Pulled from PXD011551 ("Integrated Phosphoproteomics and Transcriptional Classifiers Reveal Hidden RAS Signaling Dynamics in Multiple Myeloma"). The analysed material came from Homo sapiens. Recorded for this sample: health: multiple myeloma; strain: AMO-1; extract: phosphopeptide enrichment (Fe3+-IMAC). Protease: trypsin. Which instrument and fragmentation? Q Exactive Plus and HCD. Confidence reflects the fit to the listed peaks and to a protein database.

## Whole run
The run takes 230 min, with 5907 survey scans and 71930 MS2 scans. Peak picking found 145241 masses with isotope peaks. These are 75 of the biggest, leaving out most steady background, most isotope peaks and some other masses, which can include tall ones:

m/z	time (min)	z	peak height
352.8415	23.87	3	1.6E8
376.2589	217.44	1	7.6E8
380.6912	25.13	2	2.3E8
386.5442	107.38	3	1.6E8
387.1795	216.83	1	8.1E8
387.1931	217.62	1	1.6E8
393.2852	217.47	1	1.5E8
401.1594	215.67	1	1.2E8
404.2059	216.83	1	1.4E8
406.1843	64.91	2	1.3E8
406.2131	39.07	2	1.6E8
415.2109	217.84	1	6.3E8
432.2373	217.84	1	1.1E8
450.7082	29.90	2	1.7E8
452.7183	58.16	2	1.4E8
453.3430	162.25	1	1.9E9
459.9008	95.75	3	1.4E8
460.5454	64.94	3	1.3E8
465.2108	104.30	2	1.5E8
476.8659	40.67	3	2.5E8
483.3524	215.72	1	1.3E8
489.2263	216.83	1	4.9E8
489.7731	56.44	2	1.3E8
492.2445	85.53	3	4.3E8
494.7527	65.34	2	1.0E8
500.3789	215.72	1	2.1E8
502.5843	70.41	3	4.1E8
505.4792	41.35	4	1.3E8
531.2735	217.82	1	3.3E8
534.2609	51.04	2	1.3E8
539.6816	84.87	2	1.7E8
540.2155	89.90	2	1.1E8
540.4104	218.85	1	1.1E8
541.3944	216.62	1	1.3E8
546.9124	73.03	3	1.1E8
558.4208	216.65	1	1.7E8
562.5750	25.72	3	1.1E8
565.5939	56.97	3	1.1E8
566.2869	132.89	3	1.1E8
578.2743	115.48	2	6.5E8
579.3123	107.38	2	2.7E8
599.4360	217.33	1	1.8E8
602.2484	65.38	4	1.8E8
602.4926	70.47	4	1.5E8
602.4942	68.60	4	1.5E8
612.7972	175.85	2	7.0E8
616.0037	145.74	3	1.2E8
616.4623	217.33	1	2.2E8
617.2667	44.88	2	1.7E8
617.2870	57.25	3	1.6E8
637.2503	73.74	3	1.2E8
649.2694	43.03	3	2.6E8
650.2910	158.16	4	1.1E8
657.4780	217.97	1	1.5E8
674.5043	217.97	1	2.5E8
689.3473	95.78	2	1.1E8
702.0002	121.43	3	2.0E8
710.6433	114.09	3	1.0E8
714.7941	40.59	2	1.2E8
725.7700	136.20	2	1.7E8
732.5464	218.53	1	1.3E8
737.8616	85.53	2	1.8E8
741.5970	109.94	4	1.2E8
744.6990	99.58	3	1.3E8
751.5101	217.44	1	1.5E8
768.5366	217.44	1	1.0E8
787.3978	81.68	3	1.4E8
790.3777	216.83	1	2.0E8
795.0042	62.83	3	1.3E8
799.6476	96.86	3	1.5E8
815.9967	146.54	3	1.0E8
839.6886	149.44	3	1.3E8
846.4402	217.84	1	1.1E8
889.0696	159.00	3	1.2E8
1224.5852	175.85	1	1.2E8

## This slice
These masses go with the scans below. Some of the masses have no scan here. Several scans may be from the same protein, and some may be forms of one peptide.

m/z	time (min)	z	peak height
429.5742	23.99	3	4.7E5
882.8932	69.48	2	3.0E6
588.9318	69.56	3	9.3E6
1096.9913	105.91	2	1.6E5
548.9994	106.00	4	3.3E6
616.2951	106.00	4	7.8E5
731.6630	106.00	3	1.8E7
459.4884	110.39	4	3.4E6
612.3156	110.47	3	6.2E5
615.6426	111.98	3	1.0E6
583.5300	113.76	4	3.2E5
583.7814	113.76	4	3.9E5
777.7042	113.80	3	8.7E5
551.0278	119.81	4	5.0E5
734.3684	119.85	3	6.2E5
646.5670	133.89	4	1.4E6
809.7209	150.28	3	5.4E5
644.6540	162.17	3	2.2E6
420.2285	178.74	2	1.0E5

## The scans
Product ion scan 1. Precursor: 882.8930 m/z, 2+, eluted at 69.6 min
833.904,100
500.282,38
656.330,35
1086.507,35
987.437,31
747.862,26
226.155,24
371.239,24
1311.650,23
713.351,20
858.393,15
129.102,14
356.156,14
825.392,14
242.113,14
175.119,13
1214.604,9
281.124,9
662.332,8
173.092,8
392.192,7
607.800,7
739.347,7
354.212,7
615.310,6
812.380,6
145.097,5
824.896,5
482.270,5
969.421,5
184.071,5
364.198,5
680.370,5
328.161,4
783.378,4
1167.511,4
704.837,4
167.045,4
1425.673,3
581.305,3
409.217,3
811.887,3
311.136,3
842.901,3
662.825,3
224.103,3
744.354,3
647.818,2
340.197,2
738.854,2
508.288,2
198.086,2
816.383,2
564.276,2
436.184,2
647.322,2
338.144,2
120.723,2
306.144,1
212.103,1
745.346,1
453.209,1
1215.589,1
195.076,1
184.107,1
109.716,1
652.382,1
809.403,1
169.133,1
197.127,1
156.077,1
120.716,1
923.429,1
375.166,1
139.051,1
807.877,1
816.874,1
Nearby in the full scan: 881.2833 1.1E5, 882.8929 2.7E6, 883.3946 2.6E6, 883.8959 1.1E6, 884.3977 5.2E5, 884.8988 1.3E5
Proposed sequence: TAS(ph)NPKVENEDEPVR (0.99)
Peaks accounted for: a2 = 145.097 | PV-CO internal = 169.133 | b2 = 173.092 | y1 = 175.119 | NP-CO internal = 184.107 | PV internal = 197.127 | NP internal = 212.103 | PK internal = 226.155 | b3-H3PO4 = 242.113 | NPK internal = 340.197 | y3-NH3 = 354.212 | b4-H3PO4 = 356.156 | y3 = 371.239 | b5-H3PO4 = 453.209 | y4-H2O = 482.270 | y4 = 500.282 | b6-H3PO4 = 581.305 | y10^2+ = 607.800 | y5 = 615.310 | y11-H2O^2+ = 647.322 | y11-NH3^2+ = 647.818 | y11^2+ = 656.330 | b7-H3PO4 = 680.370 | y12-NH3^2+ = 704.837 | y12^2+ = 713.351 | y6 = 744.354 | y13-H3PO4^2+ = 747.862 | y14-H3PO4^2+ = 783.378 | precursor-H3PO4^2+ = 833.904 | y7 = 858.393 | y8-H2O = 969.421 | y8 = 987.437 | y9 = 1086.507 | y10 = 1214.604 | y11 = 1311.650

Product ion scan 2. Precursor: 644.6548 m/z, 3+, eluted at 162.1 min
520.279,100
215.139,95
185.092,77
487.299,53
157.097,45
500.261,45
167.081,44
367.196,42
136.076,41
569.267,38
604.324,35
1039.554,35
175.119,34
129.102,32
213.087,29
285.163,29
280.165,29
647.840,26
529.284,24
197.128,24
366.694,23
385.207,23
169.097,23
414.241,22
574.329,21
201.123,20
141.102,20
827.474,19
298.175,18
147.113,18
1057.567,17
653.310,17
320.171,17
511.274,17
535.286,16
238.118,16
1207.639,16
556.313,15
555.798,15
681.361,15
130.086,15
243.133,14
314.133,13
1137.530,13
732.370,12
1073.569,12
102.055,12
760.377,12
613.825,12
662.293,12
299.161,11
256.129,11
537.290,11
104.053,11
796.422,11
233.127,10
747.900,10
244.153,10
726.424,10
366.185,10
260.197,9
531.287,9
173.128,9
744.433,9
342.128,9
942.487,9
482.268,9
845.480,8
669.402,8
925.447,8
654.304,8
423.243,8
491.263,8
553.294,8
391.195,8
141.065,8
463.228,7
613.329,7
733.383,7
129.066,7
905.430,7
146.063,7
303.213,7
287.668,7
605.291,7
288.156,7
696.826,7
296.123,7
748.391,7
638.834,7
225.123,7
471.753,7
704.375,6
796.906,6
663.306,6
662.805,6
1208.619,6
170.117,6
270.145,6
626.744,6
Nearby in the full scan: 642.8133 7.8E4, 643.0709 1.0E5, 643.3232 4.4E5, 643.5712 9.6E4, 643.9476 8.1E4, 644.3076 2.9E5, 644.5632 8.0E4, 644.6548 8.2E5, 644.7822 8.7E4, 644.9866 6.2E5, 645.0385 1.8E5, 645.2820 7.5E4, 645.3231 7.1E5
Proposed sequence: ELPSLSPAPDT(ph)GLSPSKR (0.70); or ELPSLSPAPDTGLS(ph)PSKR (0.30)
The doubt is over which residue is modified.
Peaks accounted for under the best match: a1 = 102.055 | y1 = 175.119 | a2 = 215.139 | b2-H2O = 225.123 | SPA-H2O internal = 238.118 | b2 = 243.133 | y4^2+ = 244.153 | SPA internal = 256.129 | SLS-H2O internal = 270.145 | LPS-H2O internal = 280.165 | y5^2+ = 287.668 | SLS internal = 288.156 | LPS internal = 298.175 | y2 = 303.213 | PSLS internal = 385.207 | y8-H3PO4^2+ = 414.241 | y8^2+ = 463.228 | y9-H3PO4^2+ = 471.753 | y4 = 487.299 | y10-H3PO4^2+ = 520.279 | PSLSPA internal = 553.294 | y11-H3PO4^2+ = 555.798 | y5-H2O = 556.313 | y10^2+ = 569.267 | y5 = 574.329 | y12-H3PO4^2+ = 604.324 | y13-H3PO4^2+ = 647.840 | y12^2+ = 653.310 | y6-H2O = 669.402 | y13^2+ = 696.826 | y14-H3PO4^2+ = 704.375 | y7-H2O = 726.424 | y7 = 744.433 | y15-H3PO4^2+ = 747.900 | y16-H3PO4^2+ = 796.422 | y8-H3PO4 = 827.474 | y8 = 925.447 | y10-H3PO4 = 1039.554 | y10 = 1137.530 | y12-H3PO4 = 1207.639

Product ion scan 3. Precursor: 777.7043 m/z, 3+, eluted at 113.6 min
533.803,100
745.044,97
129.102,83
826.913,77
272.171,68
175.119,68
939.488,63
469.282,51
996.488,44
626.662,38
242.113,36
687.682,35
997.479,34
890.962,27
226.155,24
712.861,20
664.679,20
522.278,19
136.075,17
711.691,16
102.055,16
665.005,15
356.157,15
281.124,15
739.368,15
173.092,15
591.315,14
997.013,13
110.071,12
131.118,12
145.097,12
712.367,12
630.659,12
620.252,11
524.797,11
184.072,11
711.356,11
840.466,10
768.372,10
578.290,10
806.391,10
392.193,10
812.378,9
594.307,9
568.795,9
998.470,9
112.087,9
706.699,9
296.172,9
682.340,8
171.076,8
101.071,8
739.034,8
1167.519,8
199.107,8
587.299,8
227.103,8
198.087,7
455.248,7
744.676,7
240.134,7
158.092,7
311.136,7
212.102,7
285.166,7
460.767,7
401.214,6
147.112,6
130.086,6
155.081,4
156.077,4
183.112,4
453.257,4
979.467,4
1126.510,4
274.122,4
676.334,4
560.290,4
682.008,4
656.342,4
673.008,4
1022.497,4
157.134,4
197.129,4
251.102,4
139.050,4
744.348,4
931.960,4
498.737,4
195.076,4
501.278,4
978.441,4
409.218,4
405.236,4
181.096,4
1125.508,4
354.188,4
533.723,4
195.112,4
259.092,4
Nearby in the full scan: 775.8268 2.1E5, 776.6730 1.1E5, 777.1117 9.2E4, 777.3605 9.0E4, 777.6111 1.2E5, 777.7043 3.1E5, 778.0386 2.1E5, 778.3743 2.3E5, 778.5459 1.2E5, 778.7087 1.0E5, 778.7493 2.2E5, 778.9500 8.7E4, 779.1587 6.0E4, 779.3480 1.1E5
Against scan 1, this peptide measures about 566.32 Da heavier. The peaks in common include that scan's b2 and y1. Moved by the same mass, divided by the ion's charge: that scan's y10^2+ to 890.962 (y15^2+ here), y11^2+ to 939.488 (y16^2+ here).
Proposed sequence: TAS(ph)NPKVENEDEPVRLAPER (0.95)
Peaks accounted for: immonium E = 102.055 | immonium R-NH3 = 112.087 | a2 = 145.097 | b2-H2O = 155.081 | y1-NH3 = 158.092 | b2 = 173.092 | y1 = 175.119 | PV internal = 197.129 | EP-CO internal = 199.107 | NP internal = 212.102 | PK internal = 226.155 | EP internal = 227.103 | b3-H3PO4 = 242.113 | b4-H3PO4 = 356.157 | y3 = 401.214 | y8-NH3^2+ = 460.767 | y8^2+ = 469.282 | y9-H2O^2+ = 524.797 | y9^2+ = 533.803 | y10^2+ = 591.315 | y17^3+ = 664.679 | y12^2+ = 712.861 | precursor-H3PO4^3+ = 745.044 | y13-H2O^2+ = 768.372 | y14^2+ = 826.913 | y15^2+ = 890.962 | y16^2+ = 939.488 | b11-H3PO4 = 1167.519

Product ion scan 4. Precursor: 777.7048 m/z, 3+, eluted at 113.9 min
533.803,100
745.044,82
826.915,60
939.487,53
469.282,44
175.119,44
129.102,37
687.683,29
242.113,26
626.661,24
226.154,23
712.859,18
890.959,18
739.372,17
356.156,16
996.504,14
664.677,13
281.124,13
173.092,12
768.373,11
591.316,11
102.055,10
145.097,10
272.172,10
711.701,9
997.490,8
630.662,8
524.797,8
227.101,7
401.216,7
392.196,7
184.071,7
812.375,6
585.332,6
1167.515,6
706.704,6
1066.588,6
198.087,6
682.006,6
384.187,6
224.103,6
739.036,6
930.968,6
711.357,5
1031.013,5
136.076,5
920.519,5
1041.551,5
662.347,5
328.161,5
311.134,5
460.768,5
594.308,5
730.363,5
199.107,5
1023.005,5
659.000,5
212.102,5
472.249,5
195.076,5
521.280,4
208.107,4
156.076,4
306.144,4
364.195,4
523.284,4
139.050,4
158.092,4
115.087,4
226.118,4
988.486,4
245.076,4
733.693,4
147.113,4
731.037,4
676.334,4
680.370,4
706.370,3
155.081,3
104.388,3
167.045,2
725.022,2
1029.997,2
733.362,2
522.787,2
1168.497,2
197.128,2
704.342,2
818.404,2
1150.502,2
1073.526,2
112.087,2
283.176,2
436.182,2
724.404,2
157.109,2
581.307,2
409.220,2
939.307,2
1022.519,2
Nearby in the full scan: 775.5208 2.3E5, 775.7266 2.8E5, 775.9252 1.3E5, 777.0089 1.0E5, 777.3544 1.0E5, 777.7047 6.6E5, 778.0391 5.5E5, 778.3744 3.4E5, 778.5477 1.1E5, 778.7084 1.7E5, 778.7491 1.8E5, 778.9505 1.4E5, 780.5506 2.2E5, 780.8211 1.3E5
Same precursor as scan 3 and at about the same time. Shared peaks include that scan's y8^2+, y9^2+, y10^2+, y12^2+, y14^2+, y15^2+, y16^2+ and y17^3+.
Proposed sequence: TAS(ph)NPKVENEDEPVRLAPER (0.98)
Peaks accounted for: immonium E = 102.055 | immonium R-NH3 = 112.087 | a2 = 145.097 | b2-H2O = 155.081 | y1-H2O = 157.109 | y1-NH3 = 158.092 | b2 = 173.092 | y1 = 175.119 | PV internal = 197.128 | EP-CO internal = 199.107 | NP internal = 212.102 | PK internal = 226.154 | EP internal = 227.101 | b3-H3PO4 = 242.113 | ED internal = 245.076 | b4-H3PO4 = 356.156 | y3-NH3 = 384.187 | y3 = 401.216 | y8-NH3^2+ = 460.768 | y8^2+ = 469.282 | y4 = 472.249 | y9-H2O^2+ = 524.797 | y9^2+ = 533.803 | b6-H3PO4 = 581.307 | y5 = 585.332 | y10^2+ = 591.316 | y17^3+ = 664.677 | b7-H3PO4 = 680.370 | y12-NH3^2+ = 704.342 | y12^2+ = 712.859 | y6-NH3 = 724.404 | precursor-H3PO4^3+ = 745.044 | y13-H2O^2+ = 768.373 | y14-NH3^2+ = 818.404 | y14^2+ = 826.915 | y15^2+ = 890.959 | y16-NH3^2+ = 930.968 | y16^2+ = 939.487 | y17^2+ = 996.504 | b19-H3PO4^2+ = 1029.997 | y18-H3PO4^2+ = 1031.013 | y9 = 1066.588 | b11-H3PO4 = 1167.515

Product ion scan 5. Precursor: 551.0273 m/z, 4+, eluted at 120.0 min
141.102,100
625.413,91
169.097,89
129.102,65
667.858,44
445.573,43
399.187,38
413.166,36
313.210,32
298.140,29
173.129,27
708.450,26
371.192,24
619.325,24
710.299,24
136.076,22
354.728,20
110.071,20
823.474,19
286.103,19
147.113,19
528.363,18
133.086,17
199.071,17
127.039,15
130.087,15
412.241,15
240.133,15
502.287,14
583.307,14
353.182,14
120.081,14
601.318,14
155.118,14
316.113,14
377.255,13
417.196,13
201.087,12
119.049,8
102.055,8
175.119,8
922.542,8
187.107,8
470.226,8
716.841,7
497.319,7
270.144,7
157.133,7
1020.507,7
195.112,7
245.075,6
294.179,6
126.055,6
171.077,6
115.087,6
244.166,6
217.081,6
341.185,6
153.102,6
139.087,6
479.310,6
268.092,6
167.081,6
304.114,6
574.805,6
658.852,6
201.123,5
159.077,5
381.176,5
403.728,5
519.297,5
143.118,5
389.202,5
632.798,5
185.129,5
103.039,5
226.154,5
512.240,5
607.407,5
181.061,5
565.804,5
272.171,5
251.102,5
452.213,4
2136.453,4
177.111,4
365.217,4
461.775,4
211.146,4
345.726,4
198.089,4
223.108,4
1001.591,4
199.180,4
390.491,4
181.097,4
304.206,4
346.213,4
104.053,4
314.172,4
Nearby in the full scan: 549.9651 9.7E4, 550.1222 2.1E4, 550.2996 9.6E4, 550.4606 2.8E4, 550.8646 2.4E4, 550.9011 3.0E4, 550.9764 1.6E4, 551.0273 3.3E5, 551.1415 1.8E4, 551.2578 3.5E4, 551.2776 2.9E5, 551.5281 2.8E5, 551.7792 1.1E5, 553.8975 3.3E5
Proposed sequence: ESSIIAPAPAEDVDT(ph)PPRKK (0.99)
Peaks accounted for: a1 = 102.055 | y1-H2O = 129.102 | y1-NH3 = 130.087 | y1 = 147.113 | b2-H2O = 199.071 | b2 = 217.081 | APA internal = 240.133 | b3-H2O = 286.103 | PAE internal = 298.140 | b3 = 304.114 | y5^2+ = 313.210 | AED internal = 316.113 | y6-H3PO4^2+ = 354.728 | a4 = 389.202 | b4-H2O = 399.187 | y7-H3PO4^2+ = 412.241 | PAED internal = 413.166 | b4 = 417.196 | y8-H3PO4^2+ = 461.775 | PPRK internal = 479.310 | y4 = 528.363 | b6-H2O = 583.307 | b6 = 601.318 | y11-H3PO4^2+ = 619.325 | y5 = 625.413 | y10^2+ = 632.798 | y12-H3PO4^2+ = 667.858 | y6-H3PO4 = 708.450 | y12^2+ = 716.841 | y7-H3PO4 = 823.474 | y8-H3PO4 = 922.542

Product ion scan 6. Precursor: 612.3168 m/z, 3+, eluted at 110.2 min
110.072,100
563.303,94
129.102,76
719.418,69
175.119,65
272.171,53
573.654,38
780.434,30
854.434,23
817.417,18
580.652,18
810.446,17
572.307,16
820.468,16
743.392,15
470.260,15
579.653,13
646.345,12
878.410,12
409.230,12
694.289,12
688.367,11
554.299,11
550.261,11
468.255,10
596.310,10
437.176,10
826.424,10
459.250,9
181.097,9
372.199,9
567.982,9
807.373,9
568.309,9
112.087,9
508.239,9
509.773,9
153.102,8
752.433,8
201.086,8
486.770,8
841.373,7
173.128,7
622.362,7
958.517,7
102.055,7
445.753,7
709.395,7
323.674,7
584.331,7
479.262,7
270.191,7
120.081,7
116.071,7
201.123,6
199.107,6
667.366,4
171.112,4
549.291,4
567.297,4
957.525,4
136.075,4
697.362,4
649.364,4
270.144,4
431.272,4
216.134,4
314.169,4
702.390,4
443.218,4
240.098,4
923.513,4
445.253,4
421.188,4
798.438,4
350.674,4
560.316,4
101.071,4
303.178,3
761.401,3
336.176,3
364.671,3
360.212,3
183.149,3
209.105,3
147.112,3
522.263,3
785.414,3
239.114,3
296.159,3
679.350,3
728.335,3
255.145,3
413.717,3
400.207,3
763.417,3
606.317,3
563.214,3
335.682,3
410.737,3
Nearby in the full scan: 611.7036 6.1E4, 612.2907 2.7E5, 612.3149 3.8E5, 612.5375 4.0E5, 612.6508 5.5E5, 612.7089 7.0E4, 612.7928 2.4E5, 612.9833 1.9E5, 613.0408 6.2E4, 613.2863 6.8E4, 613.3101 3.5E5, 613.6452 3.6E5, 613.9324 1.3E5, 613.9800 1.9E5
Proposed sequence: RLS(ph)EQLAHTPTAFKR (0.99)
Peaks accounted for: immonium Q = 101.071 | immonium E = 102.055 | immonium H = 110.072 | immonium R-NH3 = 112.087 | immonium F = 120.081 | y1 = 175.119 | PTA internal = 270.144 | b2 = 270.191 | y6^2+ = 360.212 | y7^2+ = 410.737 | b8-H3PO4^2+ = 459.250 | b4-H3PO4 = 468.255 | y8-H2O^2+ = 470.260 | y8^2+ = 479.262 | b8^2+ = 508.239 | b9-H3PO4^2+ = 509.773 | precursor-H3PO4^3+ = 579.653 | b5-H3PO4 = 596.310 | y5 = 622.362 | b5 = 694.289 | y6-NH3 = 702.390 | b6-H3PO4 = 709.395 | y6 = 719.418 | b7-H3PO4 = 780.434 | b6 = 807.373 | y7 = 820.468 | b7 = 878.410 | y8 = 957.525

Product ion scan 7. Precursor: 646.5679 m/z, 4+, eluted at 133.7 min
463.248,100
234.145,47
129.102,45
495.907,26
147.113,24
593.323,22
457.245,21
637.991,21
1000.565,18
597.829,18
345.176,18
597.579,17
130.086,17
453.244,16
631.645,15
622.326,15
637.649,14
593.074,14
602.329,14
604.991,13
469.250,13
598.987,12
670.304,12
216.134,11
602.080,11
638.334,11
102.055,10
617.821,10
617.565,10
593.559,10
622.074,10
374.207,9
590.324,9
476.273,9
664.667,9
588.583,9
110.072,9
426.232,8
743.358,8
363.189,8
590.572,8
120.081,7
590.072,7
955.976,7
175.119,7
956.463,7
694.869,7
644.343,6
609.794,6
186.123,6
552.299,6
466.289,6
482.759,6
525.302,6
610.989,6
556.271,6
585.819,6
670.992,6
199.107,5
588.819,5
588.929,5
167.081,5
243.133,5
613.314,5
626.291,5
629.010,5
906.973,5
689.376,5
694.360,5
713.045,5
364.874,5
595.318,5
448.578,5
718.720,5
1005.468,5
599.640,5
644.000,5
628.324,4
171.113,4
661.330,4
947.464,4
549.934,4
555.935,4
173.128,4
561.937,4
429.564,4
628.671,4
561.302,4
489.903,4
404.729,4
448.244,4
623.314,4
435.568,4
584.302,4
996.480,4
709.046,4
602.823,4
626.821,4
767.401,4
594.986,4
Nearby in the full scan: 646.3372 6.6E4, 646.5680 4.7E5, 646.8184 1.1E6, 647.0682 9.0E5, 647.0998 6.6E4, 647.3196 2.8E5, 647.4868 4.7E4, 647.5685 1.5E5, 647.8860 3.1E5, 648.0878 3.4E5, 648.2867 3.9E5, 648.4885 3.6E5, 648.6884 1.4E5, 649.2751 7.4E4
Proposed sequence: RGRLPNNSS(ph)RPST(ph)PTINVLESK (0.55); or RGRLPNNSS(ph)RPS(ph)TPTINVLESK (0.25); or RGRLPNNS(ph)SRPST(ph)PTINVLESK (0.10); or RGRLPNNS(ph)SRPS(ph)TPTINVLESK (0.05)
The doubt is over which residue is modified.
Peaks accounted for under the best match: immonium E = 102.055 | y1-H2O = 129.102 | y1-NH3 = 130.086 | y1 = 147.113 | y2-H2O = 216.134 | y2 = 234.145 | y3-H2O = 345.176 | y3 = 363.189 | b7^2+ = 404.729 | PTIN internal = 426.232 | b8^2+ = 448.244 | b4-NH3 = 466.289 | y4 = 476.273 | b9-H3PO4^2+ = 482.759 | PTINV internal = 525.302 | y11-H3PO4^2+ = 585.819 | b10^2+ = 609.794 | precursor-H3PO4^4+ = 622.074 | precursor-H3PO4^4+ isotope = 622.326 | y11-NH3^2+ = 626.291 | b17^3+ = 670.304 | y6 = 689.376 | b13-H3PO4^2+ = 743.358 | b17-H3PO4^2+ = 955.976 | y9 = 1000.565

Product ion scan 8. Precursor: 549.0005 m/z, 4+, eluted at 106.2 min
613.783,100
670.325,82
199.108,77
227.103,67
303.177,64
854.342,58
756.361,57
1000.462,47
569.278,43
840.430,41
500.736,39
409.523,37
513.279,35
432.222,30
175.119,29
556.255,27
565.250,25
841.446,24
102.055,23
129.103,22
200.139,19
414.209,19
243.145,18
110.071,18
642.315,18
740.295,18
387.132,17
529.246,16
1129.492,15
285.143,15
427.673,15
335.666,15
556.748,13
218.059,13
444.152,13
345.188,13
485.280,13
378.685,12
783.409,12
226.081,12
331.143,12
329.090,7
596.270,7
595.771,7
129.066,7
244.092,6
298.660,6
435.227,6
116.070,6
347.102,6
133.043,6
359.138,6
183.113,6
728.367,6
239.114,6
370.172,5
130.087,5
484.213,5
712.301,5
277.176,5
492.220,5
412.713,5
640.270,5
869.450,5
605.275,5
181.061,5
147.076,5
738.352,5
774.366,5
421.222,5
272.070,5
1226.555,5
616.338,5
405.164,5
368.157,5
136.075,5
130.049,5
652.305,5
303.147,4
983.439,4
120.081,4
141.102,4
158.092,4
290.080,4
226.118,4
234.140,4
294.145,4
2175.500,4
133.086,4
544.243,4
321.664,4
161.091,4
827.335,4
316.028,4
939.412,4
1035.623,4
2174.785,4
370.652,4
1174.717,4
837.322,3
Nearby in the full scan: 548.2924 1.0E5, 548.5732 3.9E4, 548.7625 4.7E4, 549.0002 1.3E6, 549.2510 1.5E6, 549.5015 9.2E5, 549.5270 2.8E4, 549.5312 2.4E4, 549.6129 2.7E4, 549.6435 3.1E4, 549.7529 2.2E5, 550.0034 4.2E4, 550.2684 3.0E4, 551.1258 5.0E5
Proposed sequence: STRS(ph)VENLPEC(cam)GITHEQR (0.90); or S(ph)TRSVENLPEC(cam)GITHEQR (0.05)
The doubt is over which residue is modified.
Peaks accounted for under the best match: immonium E = 102.055 | immonium H = 110.071 | immonium C(cam) = 133.043 | y1-NH3 = 158.092 | a2 = 161.091 | y1 = 175.119 | PE-CO internal = 199.108 | C(cam)G internal = 218.059 | EN-H2O internal = 226.081 | PE internal = 227.103 | TH internal = 239.114 | EN internal = 244.092 | EC(cam)-H2O internal = 272.070 | y4^2+ = 285.143 | EC(cam) internal = 290.080 | y2 = 303.177 | b6-H3PO4^2+ = 321.664 | EC(cam)G-H2O internal = 329.090 | C(cam)GI internal = 331.143 | y5^2+ = 335.666 | b3 = 345.188 | EC(cam)G internal = 347.102 | THE internal = 368.157 | b6^2+ = 370.652 | b7-H3PO4^2+ = 378.685 | PEC(cam) internal = 387.132 | y10^3+ = 409.523 | b4-H3PO4 = 414.209 | b7^2+ = 427.673 | y3 = 432.222 | b8-H3PO4^2+ = 435.227 | PEC(cam)G internal = 444.152 | b8^2+ = 484.213 | y8-NH3^2+ = 492.220 | y8^2+ = 500.736 | b5-H3PO4 = 513.279 | y9-H2O^2+ = 556.255 | y9-NH3^2+ = 556.748 | y9^2+ = 565.250 | y4 = 569.278 | y10^2+ = 613.783 | b6-H3PO4 = 642.315 | y5 = 670.325 | a6 = 712.301 | b6 = 740.295 | b7-H3PO4 = 756.361 | y6 = 783.409 | y7 = 840.430 | b7 = 854.342 | b8-H3PO4 = 869.450 | y8-NH3 = 983.439 | y8 = 1000.462 | y10 = 1226.555

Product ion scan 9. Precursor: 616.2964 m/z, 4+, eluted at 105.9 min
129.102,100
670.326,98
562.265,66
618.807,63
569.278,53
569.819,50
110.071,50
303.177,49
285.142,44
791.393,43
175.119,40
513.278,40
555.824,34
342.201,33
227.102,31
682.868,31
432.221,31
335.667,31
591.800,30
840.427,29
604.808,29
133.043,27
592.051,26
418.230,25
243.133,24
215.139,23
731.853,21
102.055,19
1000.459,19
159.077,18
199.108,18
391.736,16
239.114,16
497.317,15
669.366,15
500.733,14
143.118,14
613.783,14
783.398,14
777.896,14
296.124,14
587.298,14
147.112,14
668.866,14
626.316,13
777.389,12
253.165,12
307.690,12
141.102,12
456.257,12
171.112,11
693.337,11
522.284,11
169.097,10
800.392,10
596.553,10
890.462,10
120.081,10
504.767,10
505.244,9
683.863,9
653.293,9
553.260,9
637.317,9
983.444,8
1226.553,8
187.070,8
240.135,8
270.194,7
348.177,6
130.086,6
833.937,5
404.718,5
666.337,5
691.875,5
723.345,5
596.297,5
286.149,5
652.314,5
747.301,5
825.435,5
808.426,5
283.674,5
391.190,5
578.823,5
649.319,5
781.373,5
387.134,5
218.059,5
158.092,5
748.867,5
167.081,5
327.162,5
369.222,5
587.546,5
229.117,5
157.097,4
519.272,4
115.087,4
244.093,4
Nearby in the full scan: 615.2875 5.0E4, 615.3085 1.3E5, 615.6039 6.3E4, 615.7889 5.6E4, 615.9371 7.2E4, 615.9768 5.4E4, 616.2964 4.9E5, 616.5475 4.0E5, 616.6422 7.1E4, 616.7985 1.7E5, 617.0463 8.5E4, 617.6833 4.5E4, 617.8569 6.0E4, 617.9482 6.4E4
Against scan 8, the neutral mass is about 269.18 Da heavier. Shared peaks include scan 8's y4^2+, y5, y5^2+, y7, y8, y8^2+, y10 and y10^2+. Moved by the same mass, divided by the ion's charge: that scan's b6^2+ to 505.244 (b8^2+ here), b7^2+ to 562.265 (b9^2+ here), b8^2+ to 618.807 (b10^2+ here).
Proposed sequence: IRSTRS(ph)VENLPEC(cam)GITHEQR (0.80); or IRS(ph)TRSVENLPEC(cam)GITHEQR (0.15); or IRST(ph)RSVENLPEC(cam)GITHEQR (0.05)
The doubt is over which residue is modified.
Peaks accounted for under the best match: immonium E = 102.055 | immonium H = 110.071 | immonium C(cam) = 133.043 | GI-CO internal = 143.118 | y1-NH3 = 158.092 | GI internal = 171.112 | y1 = 175.119 | PE-CO internal = 199.108 | IT internal = 215.139 | C(cam)G internal = 218.059 | PE internal = 227.102 | VE internal = 229.117 | TH internal = 239.114 | EN internal = 244.093 | b2-NH3 = 253.165 | b2 = 270.194 | y4^2+ = 285.142 | y2-NH3 = 286.149 | y2 = 303.177 | b5^2+ = 307.690 | y5^2+ = 335.667 | b6-H3PO4^2+ = 342.201 | PEC(cam) internal = 387.134 | b6^2+ = 391.190 | b7-H3PO4^2+ = 391.736 | y3 = 432.221 | b8-H3PO4^2+ = 456.257 | y8^2+ = 500.733 | b8^2+ = 505.244 | b9-H3PO4^2+ = 513.278 | b9-H2O^2+ = 553.260 | b9^2+ = 562.265 | y4 = 569.278 | b10-H3PO4^2+ = 569.819 | precursor-H3PO4^4+ = 591.800 | precursor-H3PO4^4+ isotope = 592.051 | y10^2+ = 613.783 | b10^2+ = 618.807 | y5-H2O = 652.314 | y5-NH3 = 653.293 | y5 = 670.326 | b12-H3PO4^2+ = 682.868 | b12-NH3^2+ = 723.345 | b12^2+ = 731.853 | b6 = 781.373 | b14-H3PO4^2+ = 791.393 | y7 = 840.427 | y8-NH3 = 983.444 | y8 = 1000.459 | y10 = 1226.553

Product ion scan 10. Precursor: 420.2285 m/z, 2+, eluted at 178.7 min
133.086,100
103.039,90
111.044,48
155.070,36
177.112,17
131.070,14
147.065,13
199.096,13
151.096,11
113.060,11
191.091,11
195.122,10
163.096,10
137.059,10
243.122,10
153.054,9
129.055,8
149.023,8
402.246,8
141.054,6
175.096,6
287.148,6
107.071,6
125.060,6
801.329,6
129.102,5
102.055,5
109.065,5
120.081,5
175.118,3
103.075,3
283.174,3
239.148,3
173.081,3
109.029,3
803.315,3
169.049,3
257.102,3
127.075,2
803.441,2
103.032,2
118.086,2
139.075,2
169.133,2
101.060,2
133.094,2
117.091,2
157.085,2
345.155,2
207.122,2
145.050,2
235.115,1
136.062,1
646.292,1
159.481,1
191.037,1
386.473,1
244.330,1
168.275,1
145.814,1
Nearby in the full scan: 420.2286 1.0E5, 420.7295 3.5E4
Proposed sequence: unassigned

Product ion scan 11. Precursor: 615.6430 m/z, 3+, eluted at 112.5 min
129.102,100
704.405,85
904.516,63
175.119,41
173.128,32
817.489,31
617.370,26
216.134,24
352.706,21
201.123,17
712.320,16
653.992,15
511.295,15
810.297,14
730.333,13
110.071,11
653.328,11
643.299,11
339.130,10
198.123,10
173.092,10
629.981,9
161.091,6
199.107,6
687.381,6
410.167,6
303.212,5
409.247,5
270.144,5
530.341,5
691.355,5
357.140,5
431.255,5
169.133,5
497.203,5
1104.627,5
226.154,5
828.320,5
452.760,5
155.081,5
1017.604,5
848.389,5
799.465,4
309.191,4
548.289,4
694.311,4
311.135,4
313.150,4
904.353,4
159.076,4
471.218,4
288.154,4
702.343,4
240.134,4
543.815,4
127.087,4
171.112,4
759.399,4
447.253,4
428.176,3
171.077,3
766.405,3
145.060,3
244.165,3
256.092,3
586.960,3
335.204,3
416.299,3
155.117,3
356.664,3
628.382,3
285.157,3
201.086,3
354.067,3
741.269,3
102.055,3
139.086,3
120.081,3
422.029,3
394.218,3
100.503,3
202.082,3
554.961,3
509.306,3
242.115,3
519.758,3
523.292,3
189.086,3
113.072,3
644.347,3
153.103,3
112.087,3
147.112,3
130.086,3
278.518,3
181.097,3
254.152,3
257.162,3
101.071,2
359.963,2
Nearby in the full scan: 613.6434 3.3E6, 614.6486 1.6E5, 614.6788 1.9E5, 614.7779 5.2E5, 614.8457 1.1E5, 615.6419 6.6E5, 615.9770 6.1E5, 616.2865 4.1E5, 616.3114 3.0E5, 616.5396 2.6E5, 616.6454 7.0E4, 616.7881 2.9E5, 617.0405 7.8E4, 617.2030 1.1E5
Proposed sequence: SKS(ph)DATASISLSSNLKR (0.80); or SKSDAT(ph)ASISLSSNLKR (0.15)
The doubt is over which residue is modified.
Peaks accounted for under the best match: immonium R-NH3 = 112.087 | AT-H2O internal = 155.081 | AS internal = 159.076 | AT internal = 173.092 | SI-CO internal = 173.128 | y1 = 175.119 | b2-H2O = 198.123 | b2-NH3 = 199.107 | SI internal = 201.123 | SN internal = 202.082 | b2 = 216.134 | y4-NH3^2+ = 257.162 | SIS-H2O internal = 270.144 | b3-H3PO4 = 285.157 | SIS internal = 288.154 | y2 = 303.212 | y5^2+ = 309.191 | y6^2+ = 352.706 | S(ph)DA internal = 354.067 | y7^2+ = 409.247 | y3 = 416.299 | y8^2+ = 452.760 | b5-H3PO4 = 471.218 | y9^2+ = 509.306 | y4 = 530.341 | y10-H2O^2+ = 543.815 | y5 = 617.370 | b7-H3PO4 = 643.299 | y6-NH3 = 687.381 | y6 = 704.405 | b8-H3PO4 = 730.333 | b7 = 741.269 | y15-H3PO4^2+ = 766.405 | b8-H2O = 810.297 | y7 = 817.489 | b8 = 828.320 | y8 = 904.516 | y9 = 1017.604 | y10 = 1104.627

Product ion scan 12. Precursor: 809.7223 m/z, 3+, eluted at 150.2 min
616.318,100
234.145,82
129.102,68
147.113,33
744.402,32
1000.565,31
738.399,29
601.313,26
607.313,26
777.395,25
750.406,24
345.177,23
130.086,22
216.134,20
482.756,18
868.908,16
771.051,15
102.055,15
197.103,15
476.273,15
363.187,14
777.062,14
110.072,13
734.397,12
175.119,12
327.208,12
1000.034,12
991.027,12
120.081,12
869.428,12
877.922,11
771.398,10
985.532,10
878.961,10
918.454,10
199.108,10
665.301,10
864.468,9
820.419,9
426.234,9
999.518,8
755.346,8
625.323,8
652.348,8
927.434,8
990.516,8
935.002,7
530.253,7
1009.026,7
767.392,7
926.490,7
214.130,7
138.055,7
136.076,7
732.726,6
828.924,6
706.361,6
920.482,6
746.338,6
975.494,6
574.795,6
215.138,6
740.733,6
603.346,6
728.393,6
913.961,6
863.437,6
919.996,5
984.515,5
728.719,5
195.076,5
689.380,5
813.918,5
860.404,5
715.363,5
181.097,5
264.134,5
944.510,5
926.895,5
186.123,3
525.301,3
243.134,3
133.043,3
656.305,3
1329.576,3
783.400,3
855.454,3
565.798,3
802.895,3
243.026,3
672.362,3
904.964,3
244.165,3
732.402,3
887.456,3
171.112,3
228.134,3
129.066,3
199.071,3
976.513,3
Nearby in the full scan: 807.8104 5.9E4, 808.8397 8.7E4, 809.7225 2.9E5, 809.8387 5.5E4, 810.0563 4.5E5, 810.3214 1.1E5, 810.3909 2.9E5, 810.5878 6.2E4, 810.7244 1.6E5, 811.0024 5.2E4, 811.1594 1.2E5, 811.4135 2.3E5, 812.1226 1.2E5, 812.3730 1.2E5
Proposed sequence: GRLPNNSS(ph)RPST(ph)PTINVLESK (0.45); or GRLPNNS(ph)SRPST(ph)PTINVLESK (0.40); or anything else (0.15)
The doubt is over which residue is modified.
Peaks accounted for under the best match: immonium E = 102.055 | y1-H2O = 129.102 | y1-NH3 = 130.086 | y1 = 147.113 | b2-NH3 = 197.103 | b2 = 214.130 | y2-H2O = 216.134 | y2 = 234.145 | b3 = 327.208 | y3-H2O = 345.177 | y3 = 363.187 | PTIN internal = 426.234 | y4 = 476.273 | b9-H3PO4^2+ = 482.756 | PTINV internal = 525.301 | b11-H3PO4^2+ = 574.795 | b6 = 652.348 | b12-H3PO4^2+ = 665.301 | y6-NH3 = 672.362 | y6 = 689.380 | precursor-H3PO4^3+ = 777.062 | precursor-H3PO4^3+ isotope = 777.395 | b16-H3PO4^2+ = 877.922 | b16^2+ = 926.895 | y9 = 1000.565

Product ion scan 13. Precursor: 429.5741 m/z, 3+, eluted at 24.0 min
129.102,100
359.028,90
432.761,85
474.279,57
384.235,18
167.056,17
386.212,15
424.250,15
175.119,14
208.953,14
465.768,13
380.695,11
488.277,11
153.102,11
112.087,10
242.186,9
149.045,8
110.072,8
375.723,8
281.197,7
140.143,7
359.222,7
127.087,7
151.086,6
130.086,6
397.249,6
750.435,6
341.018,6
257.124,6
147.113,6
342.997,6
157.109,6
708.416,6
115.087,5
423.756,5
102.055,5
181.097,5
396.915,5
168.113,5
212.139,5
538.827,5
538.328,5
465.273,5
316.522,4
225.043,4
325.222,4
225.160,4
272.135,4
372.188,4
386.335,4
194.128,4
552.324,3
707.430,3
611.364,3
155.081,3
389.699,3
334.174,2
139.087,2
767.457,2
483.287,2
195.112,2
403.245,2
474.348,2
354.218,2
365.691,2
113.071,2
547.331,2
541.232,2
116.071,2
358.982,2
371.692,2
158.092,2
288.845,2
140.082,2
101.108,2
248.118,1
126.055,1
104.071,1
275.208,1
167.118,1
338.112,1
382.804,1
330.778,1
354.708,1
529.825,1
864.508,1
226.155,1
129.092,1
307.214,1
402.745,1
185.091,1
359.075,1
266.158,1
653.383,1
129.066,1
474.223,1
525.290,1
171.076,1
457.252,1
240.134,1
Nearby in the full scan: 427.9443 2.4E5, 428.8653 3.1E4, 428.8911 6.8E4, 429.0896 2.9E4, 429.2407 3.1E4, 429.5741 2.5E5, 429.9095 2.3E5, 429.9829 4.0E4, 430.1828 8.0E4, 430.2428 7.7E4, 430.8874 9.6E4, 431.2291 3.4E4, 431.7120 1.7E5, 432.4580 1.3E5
Proposed sequence: IKT(ph)PPKRPGGR (0.99)
Peaks accounted for: immonium K = 101.108 | immonium R-NH3 = 112.087 | y1-H2O = 157.109 | y1-NH3 = 158.092 | y1 = 175.119 | b2-NH3 = 225.160 | b2 = 242.186 | y3-NH3 = 272.135 | y8^3+ = 288.845 | b3-H3PO4 = 325.222 | y7-NH3^2+ = 375.723 | y7^2+ = 384.235 | y4 = 386.212 | precursor-H3PO4^3+ = 396.915 | precursor-H3PO4^3+ isotope = 397.249 | y8-NH3^2+ = 424.250 | y8^2+ = 432.761 | y9-H3PO4^2+ = 474.279 | y5-NH3 = 525.290 | y10-H3PO4^2+ = 538.328 | y10-H3PO4^2+ isotope = 538.827 | y6-NH3 = 653.383 | y7-NH3 = 750.435 | y7 = 767.457 | y8 = 864.508

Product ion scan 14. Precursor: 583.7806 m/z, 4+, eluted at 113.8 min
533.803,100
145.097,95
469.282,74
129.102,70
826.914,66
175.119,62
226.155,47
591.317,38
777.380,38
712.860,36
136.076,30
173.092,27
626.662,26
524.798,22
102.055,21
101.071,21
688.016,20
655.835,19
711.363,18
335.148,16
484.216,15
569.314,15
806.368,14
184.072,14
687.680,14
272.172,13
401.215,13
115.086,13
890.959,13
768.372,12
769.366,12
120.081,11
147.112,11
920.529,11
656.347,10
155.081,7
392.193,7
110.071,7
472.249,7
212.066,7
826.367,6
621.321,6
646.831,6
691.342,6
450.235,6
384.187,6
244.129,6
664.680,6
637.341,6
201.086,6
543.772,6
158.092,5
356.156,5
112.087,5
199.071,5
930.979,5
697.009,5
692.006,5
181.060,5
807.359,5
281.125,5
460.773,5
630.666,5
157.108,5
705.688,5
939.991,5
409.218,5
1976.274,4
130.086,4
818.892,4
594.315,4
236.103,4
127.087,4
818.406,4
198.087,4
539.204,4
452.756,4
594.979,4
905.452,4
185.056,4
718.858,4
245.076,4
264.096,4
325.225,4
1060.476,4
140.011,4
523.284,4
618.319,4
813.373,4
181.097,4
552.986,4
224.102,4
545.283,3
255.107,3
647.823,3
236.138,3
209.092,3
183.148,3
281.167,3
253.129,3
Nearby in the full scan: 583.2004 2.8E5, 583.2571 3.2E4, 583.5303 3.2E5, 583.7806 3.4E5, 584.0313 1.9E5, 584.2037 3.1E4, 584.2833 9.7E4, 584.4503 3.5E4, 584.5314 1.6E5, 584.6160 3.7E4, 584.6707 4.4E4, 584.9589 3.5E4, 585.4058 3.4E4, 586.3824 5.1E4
Proposed sequence: TAS(ph)NPKVENEDEPVRLAPER via the M+1 peak (0.98)
Peaks accounted for: immonium E = 102.055 | immonium R-NH3 = 112.087 | a2 = 145.097 | b2-H2O = 155.081 | y1-H2O = 157.108 | y1-NH3 = 158.092 | b2 = 173.092 | y1 = 175.119 | PK internal = 226.155 | ED internal = 245.076 | PKV internal = 325.225 | b4-H3PO4 = 356.156 | y3-NH3 = 384.187 | y3 = 401.215 | y8-NH3^2+ = 460.773 | y8^2+ = 469.282 | y4 = 472.249 | y9-H2O^2+ = 524.798 | y9^2+ = 533.803 | y10^2+ = 591.317 | y15^3+ = 594.315 | y16^3+ = 626.662 | y11-H2O^2+ = 646.831 | y11^2+ = 655.835 | y17^3+ = 664.680 | y12^2+ = 712.860 | y13-H2O^2+ = 768.372 | y13^2+ = 777.380 | y14-NH3^2+ = 818.406 | y14^2+ = 826.914 | y15^2+ = 890.959 | y8-NH3 = 920.529 | y16-NH3^2+ = 930.979

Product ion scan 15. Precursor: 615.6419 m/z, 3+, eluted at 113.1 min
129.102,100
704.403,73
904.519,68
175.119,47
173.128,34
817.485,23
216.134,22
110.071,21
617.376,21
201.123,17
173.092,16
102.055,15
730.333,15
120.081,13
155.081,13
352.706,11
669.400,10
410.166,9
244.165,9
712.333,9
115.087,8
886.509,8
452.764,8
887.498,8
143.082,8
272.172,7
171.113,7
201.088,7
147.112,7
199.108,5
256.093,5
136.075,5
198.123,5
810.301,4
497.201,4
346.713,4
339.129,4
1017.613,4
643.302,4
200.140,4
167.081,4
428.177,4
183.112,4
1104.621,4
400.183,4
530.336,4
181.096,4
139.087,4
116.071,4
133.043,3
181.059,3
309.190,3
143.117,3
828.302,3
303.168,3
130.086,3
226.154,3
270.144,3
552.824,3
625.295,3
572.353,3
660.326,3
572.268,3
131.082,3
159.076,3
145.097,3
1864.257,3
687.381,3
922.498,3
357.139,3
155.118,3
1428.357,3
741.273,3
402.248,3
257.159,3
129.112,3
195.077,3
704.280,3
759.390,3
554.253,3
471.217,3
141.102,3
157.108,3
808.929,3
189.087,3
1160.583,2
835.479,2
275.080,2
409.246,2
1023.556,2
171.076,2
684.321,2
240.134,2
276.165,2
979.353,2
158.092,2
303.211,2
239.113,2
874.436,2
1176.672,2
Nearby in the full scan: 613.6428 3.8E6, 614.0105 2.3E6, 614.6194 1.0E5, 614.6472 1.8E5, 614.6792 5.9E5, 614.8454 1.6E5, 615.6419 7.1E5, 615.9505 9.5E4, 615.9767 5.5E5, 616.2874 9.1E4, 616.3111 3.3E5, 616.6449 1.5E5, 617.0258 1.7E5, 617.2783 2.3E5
Proposed sequence: SKSDAT(ph)ASISLSSNLKR (0.55); or SKS(ph)DATASISLSSNLKR (0.40)
The doubt is over which residue is modified.
Peaks accounted for under the best match: immonium R = 129.112 | AS-CO internal = 131.082 | b3-H2O^2+ = 143.082 | y1-H2O = 157.108 | y1-NH3 = 158.092 | AS internal = 159.076 | SI-CO internal = 173.128 | y1 = 175.119 | SI-H2O internal = 183.112 | b2-H2O = 198.123 | b2-NH3 = 199.108 | y3-NH3^2+ = 200.140 | b4-NH3^2+ = 201.088 | SI internal = 201.123 | b2 = 216.134 | y4-NH3^2+ = 257.159 | b3 = 303.168 | y2 = 303.211 | y5^2+ = 309.190 | y6^2+ = 352.706 | b4-H2O = 400.183 | y7^2+ = 409.246 | y8^2+ = 452.764 | b5-H2O = 471.217 | y4 = 530.336 | y10^2+ = 552.824 | b6-H3PO4 = 572.268 | y5 = 617.376 | b7-H3PO4 = 643.302 | y6-NH3 = 687.381 | y6 = 704.403 | b8-H3PO4 = 730.333 | b7 = 741.273 | b8-H2O = 810.301 | y7 = 817.485 | b8 = 828.302 | y8-H2O = 886.509 | y8-NH3 = 887.498 | y8 = 904.519 | y9 = 1017.613 | y10 = 1104.621

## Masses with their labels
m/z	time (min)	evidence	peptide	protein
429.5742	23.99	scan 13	IKT(ph)PPKRPGGR	EZH2
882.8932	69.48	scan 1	TAS(ph)NPKVENEDEPVR	a variant or close relative of PI4KB
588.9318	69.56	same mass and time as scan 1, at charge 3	TAS(ph)NPKVENEDEPVR	a variant or close relative of PI4KB
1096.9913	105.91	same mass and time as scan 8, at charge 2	STRS(ph)VENLPEC(cam)GITHEQR (site uncertain)	PI4KB
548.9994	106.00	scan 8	STRS(ph)VENLPEC(cam)GITHEQR (site uncertain)	PI4KB
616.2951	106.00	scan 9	IRSTRS(ph)VENLPEC(cam)GITHEQR (site uncertain)	PI4KB
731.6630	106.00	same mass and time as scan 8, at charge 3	STRS(ph)VENLPEC(cam)GITHEQR (site uncertain)	PI4KB
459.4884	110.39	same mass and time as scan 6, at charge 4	RLS(ph)EQLAHTPTAFKR	PI4KB
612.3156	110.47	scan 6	RLS(ph)EQLAHTPTAFKR	PI4KB
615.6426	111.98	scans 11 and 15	SKS(ph)DATASISLSSNLKR (site uncertain)	PI4KB
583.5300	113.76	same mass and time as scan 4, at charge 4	TAS(ph)NPKVENEDEPVRLAPER	a variant or close relative of PI4KB
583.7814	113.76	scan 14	TAS(ph)NPKVENEDEPVRLAPER via the M+1 peak	a variant or close relative of PI4KB
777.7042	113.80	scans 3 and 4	TAS(ph)NPKVENEDEPVRLAPER	a variant or close relative of PI4KB
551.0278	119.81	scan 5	ESSIIAPAPAEDVDT(ph)PPRKK	EZH2
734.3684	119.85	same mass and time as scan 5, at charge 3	ESSIIAPAPAEDVDT(ph)PPRKK	EZH2
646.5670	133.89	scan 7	RGRLPNNSS(ph)RPST(ph)PTINVLESK (site uncertain)	EZH2
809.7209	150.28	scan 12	GRLPNNSS(ph)RPST(ph)PTINVLESK (site uncertain)	EZH2
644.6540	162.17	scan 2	ELPSLSPAPDT(ph)GLSPSKR (site uncertain)	PI4KB
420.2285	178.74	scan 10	no label	-

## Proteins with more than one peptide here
- Scans 1, 2, 3, 4, 6, 8, 9, 11, 14 and 15: 7 peptides of Phosphatidylinositol 4-kinase beta (PI4KB, Q9UBF8) or of its close relatives.
- Scans 5, 7, 12 and 13: 4 peptides of Histone-lysine N-methyltransferase EZH2 (EZH2, Q15910). These scans cover residues 343-353, 355-376 and 473-492 of its 746 residues.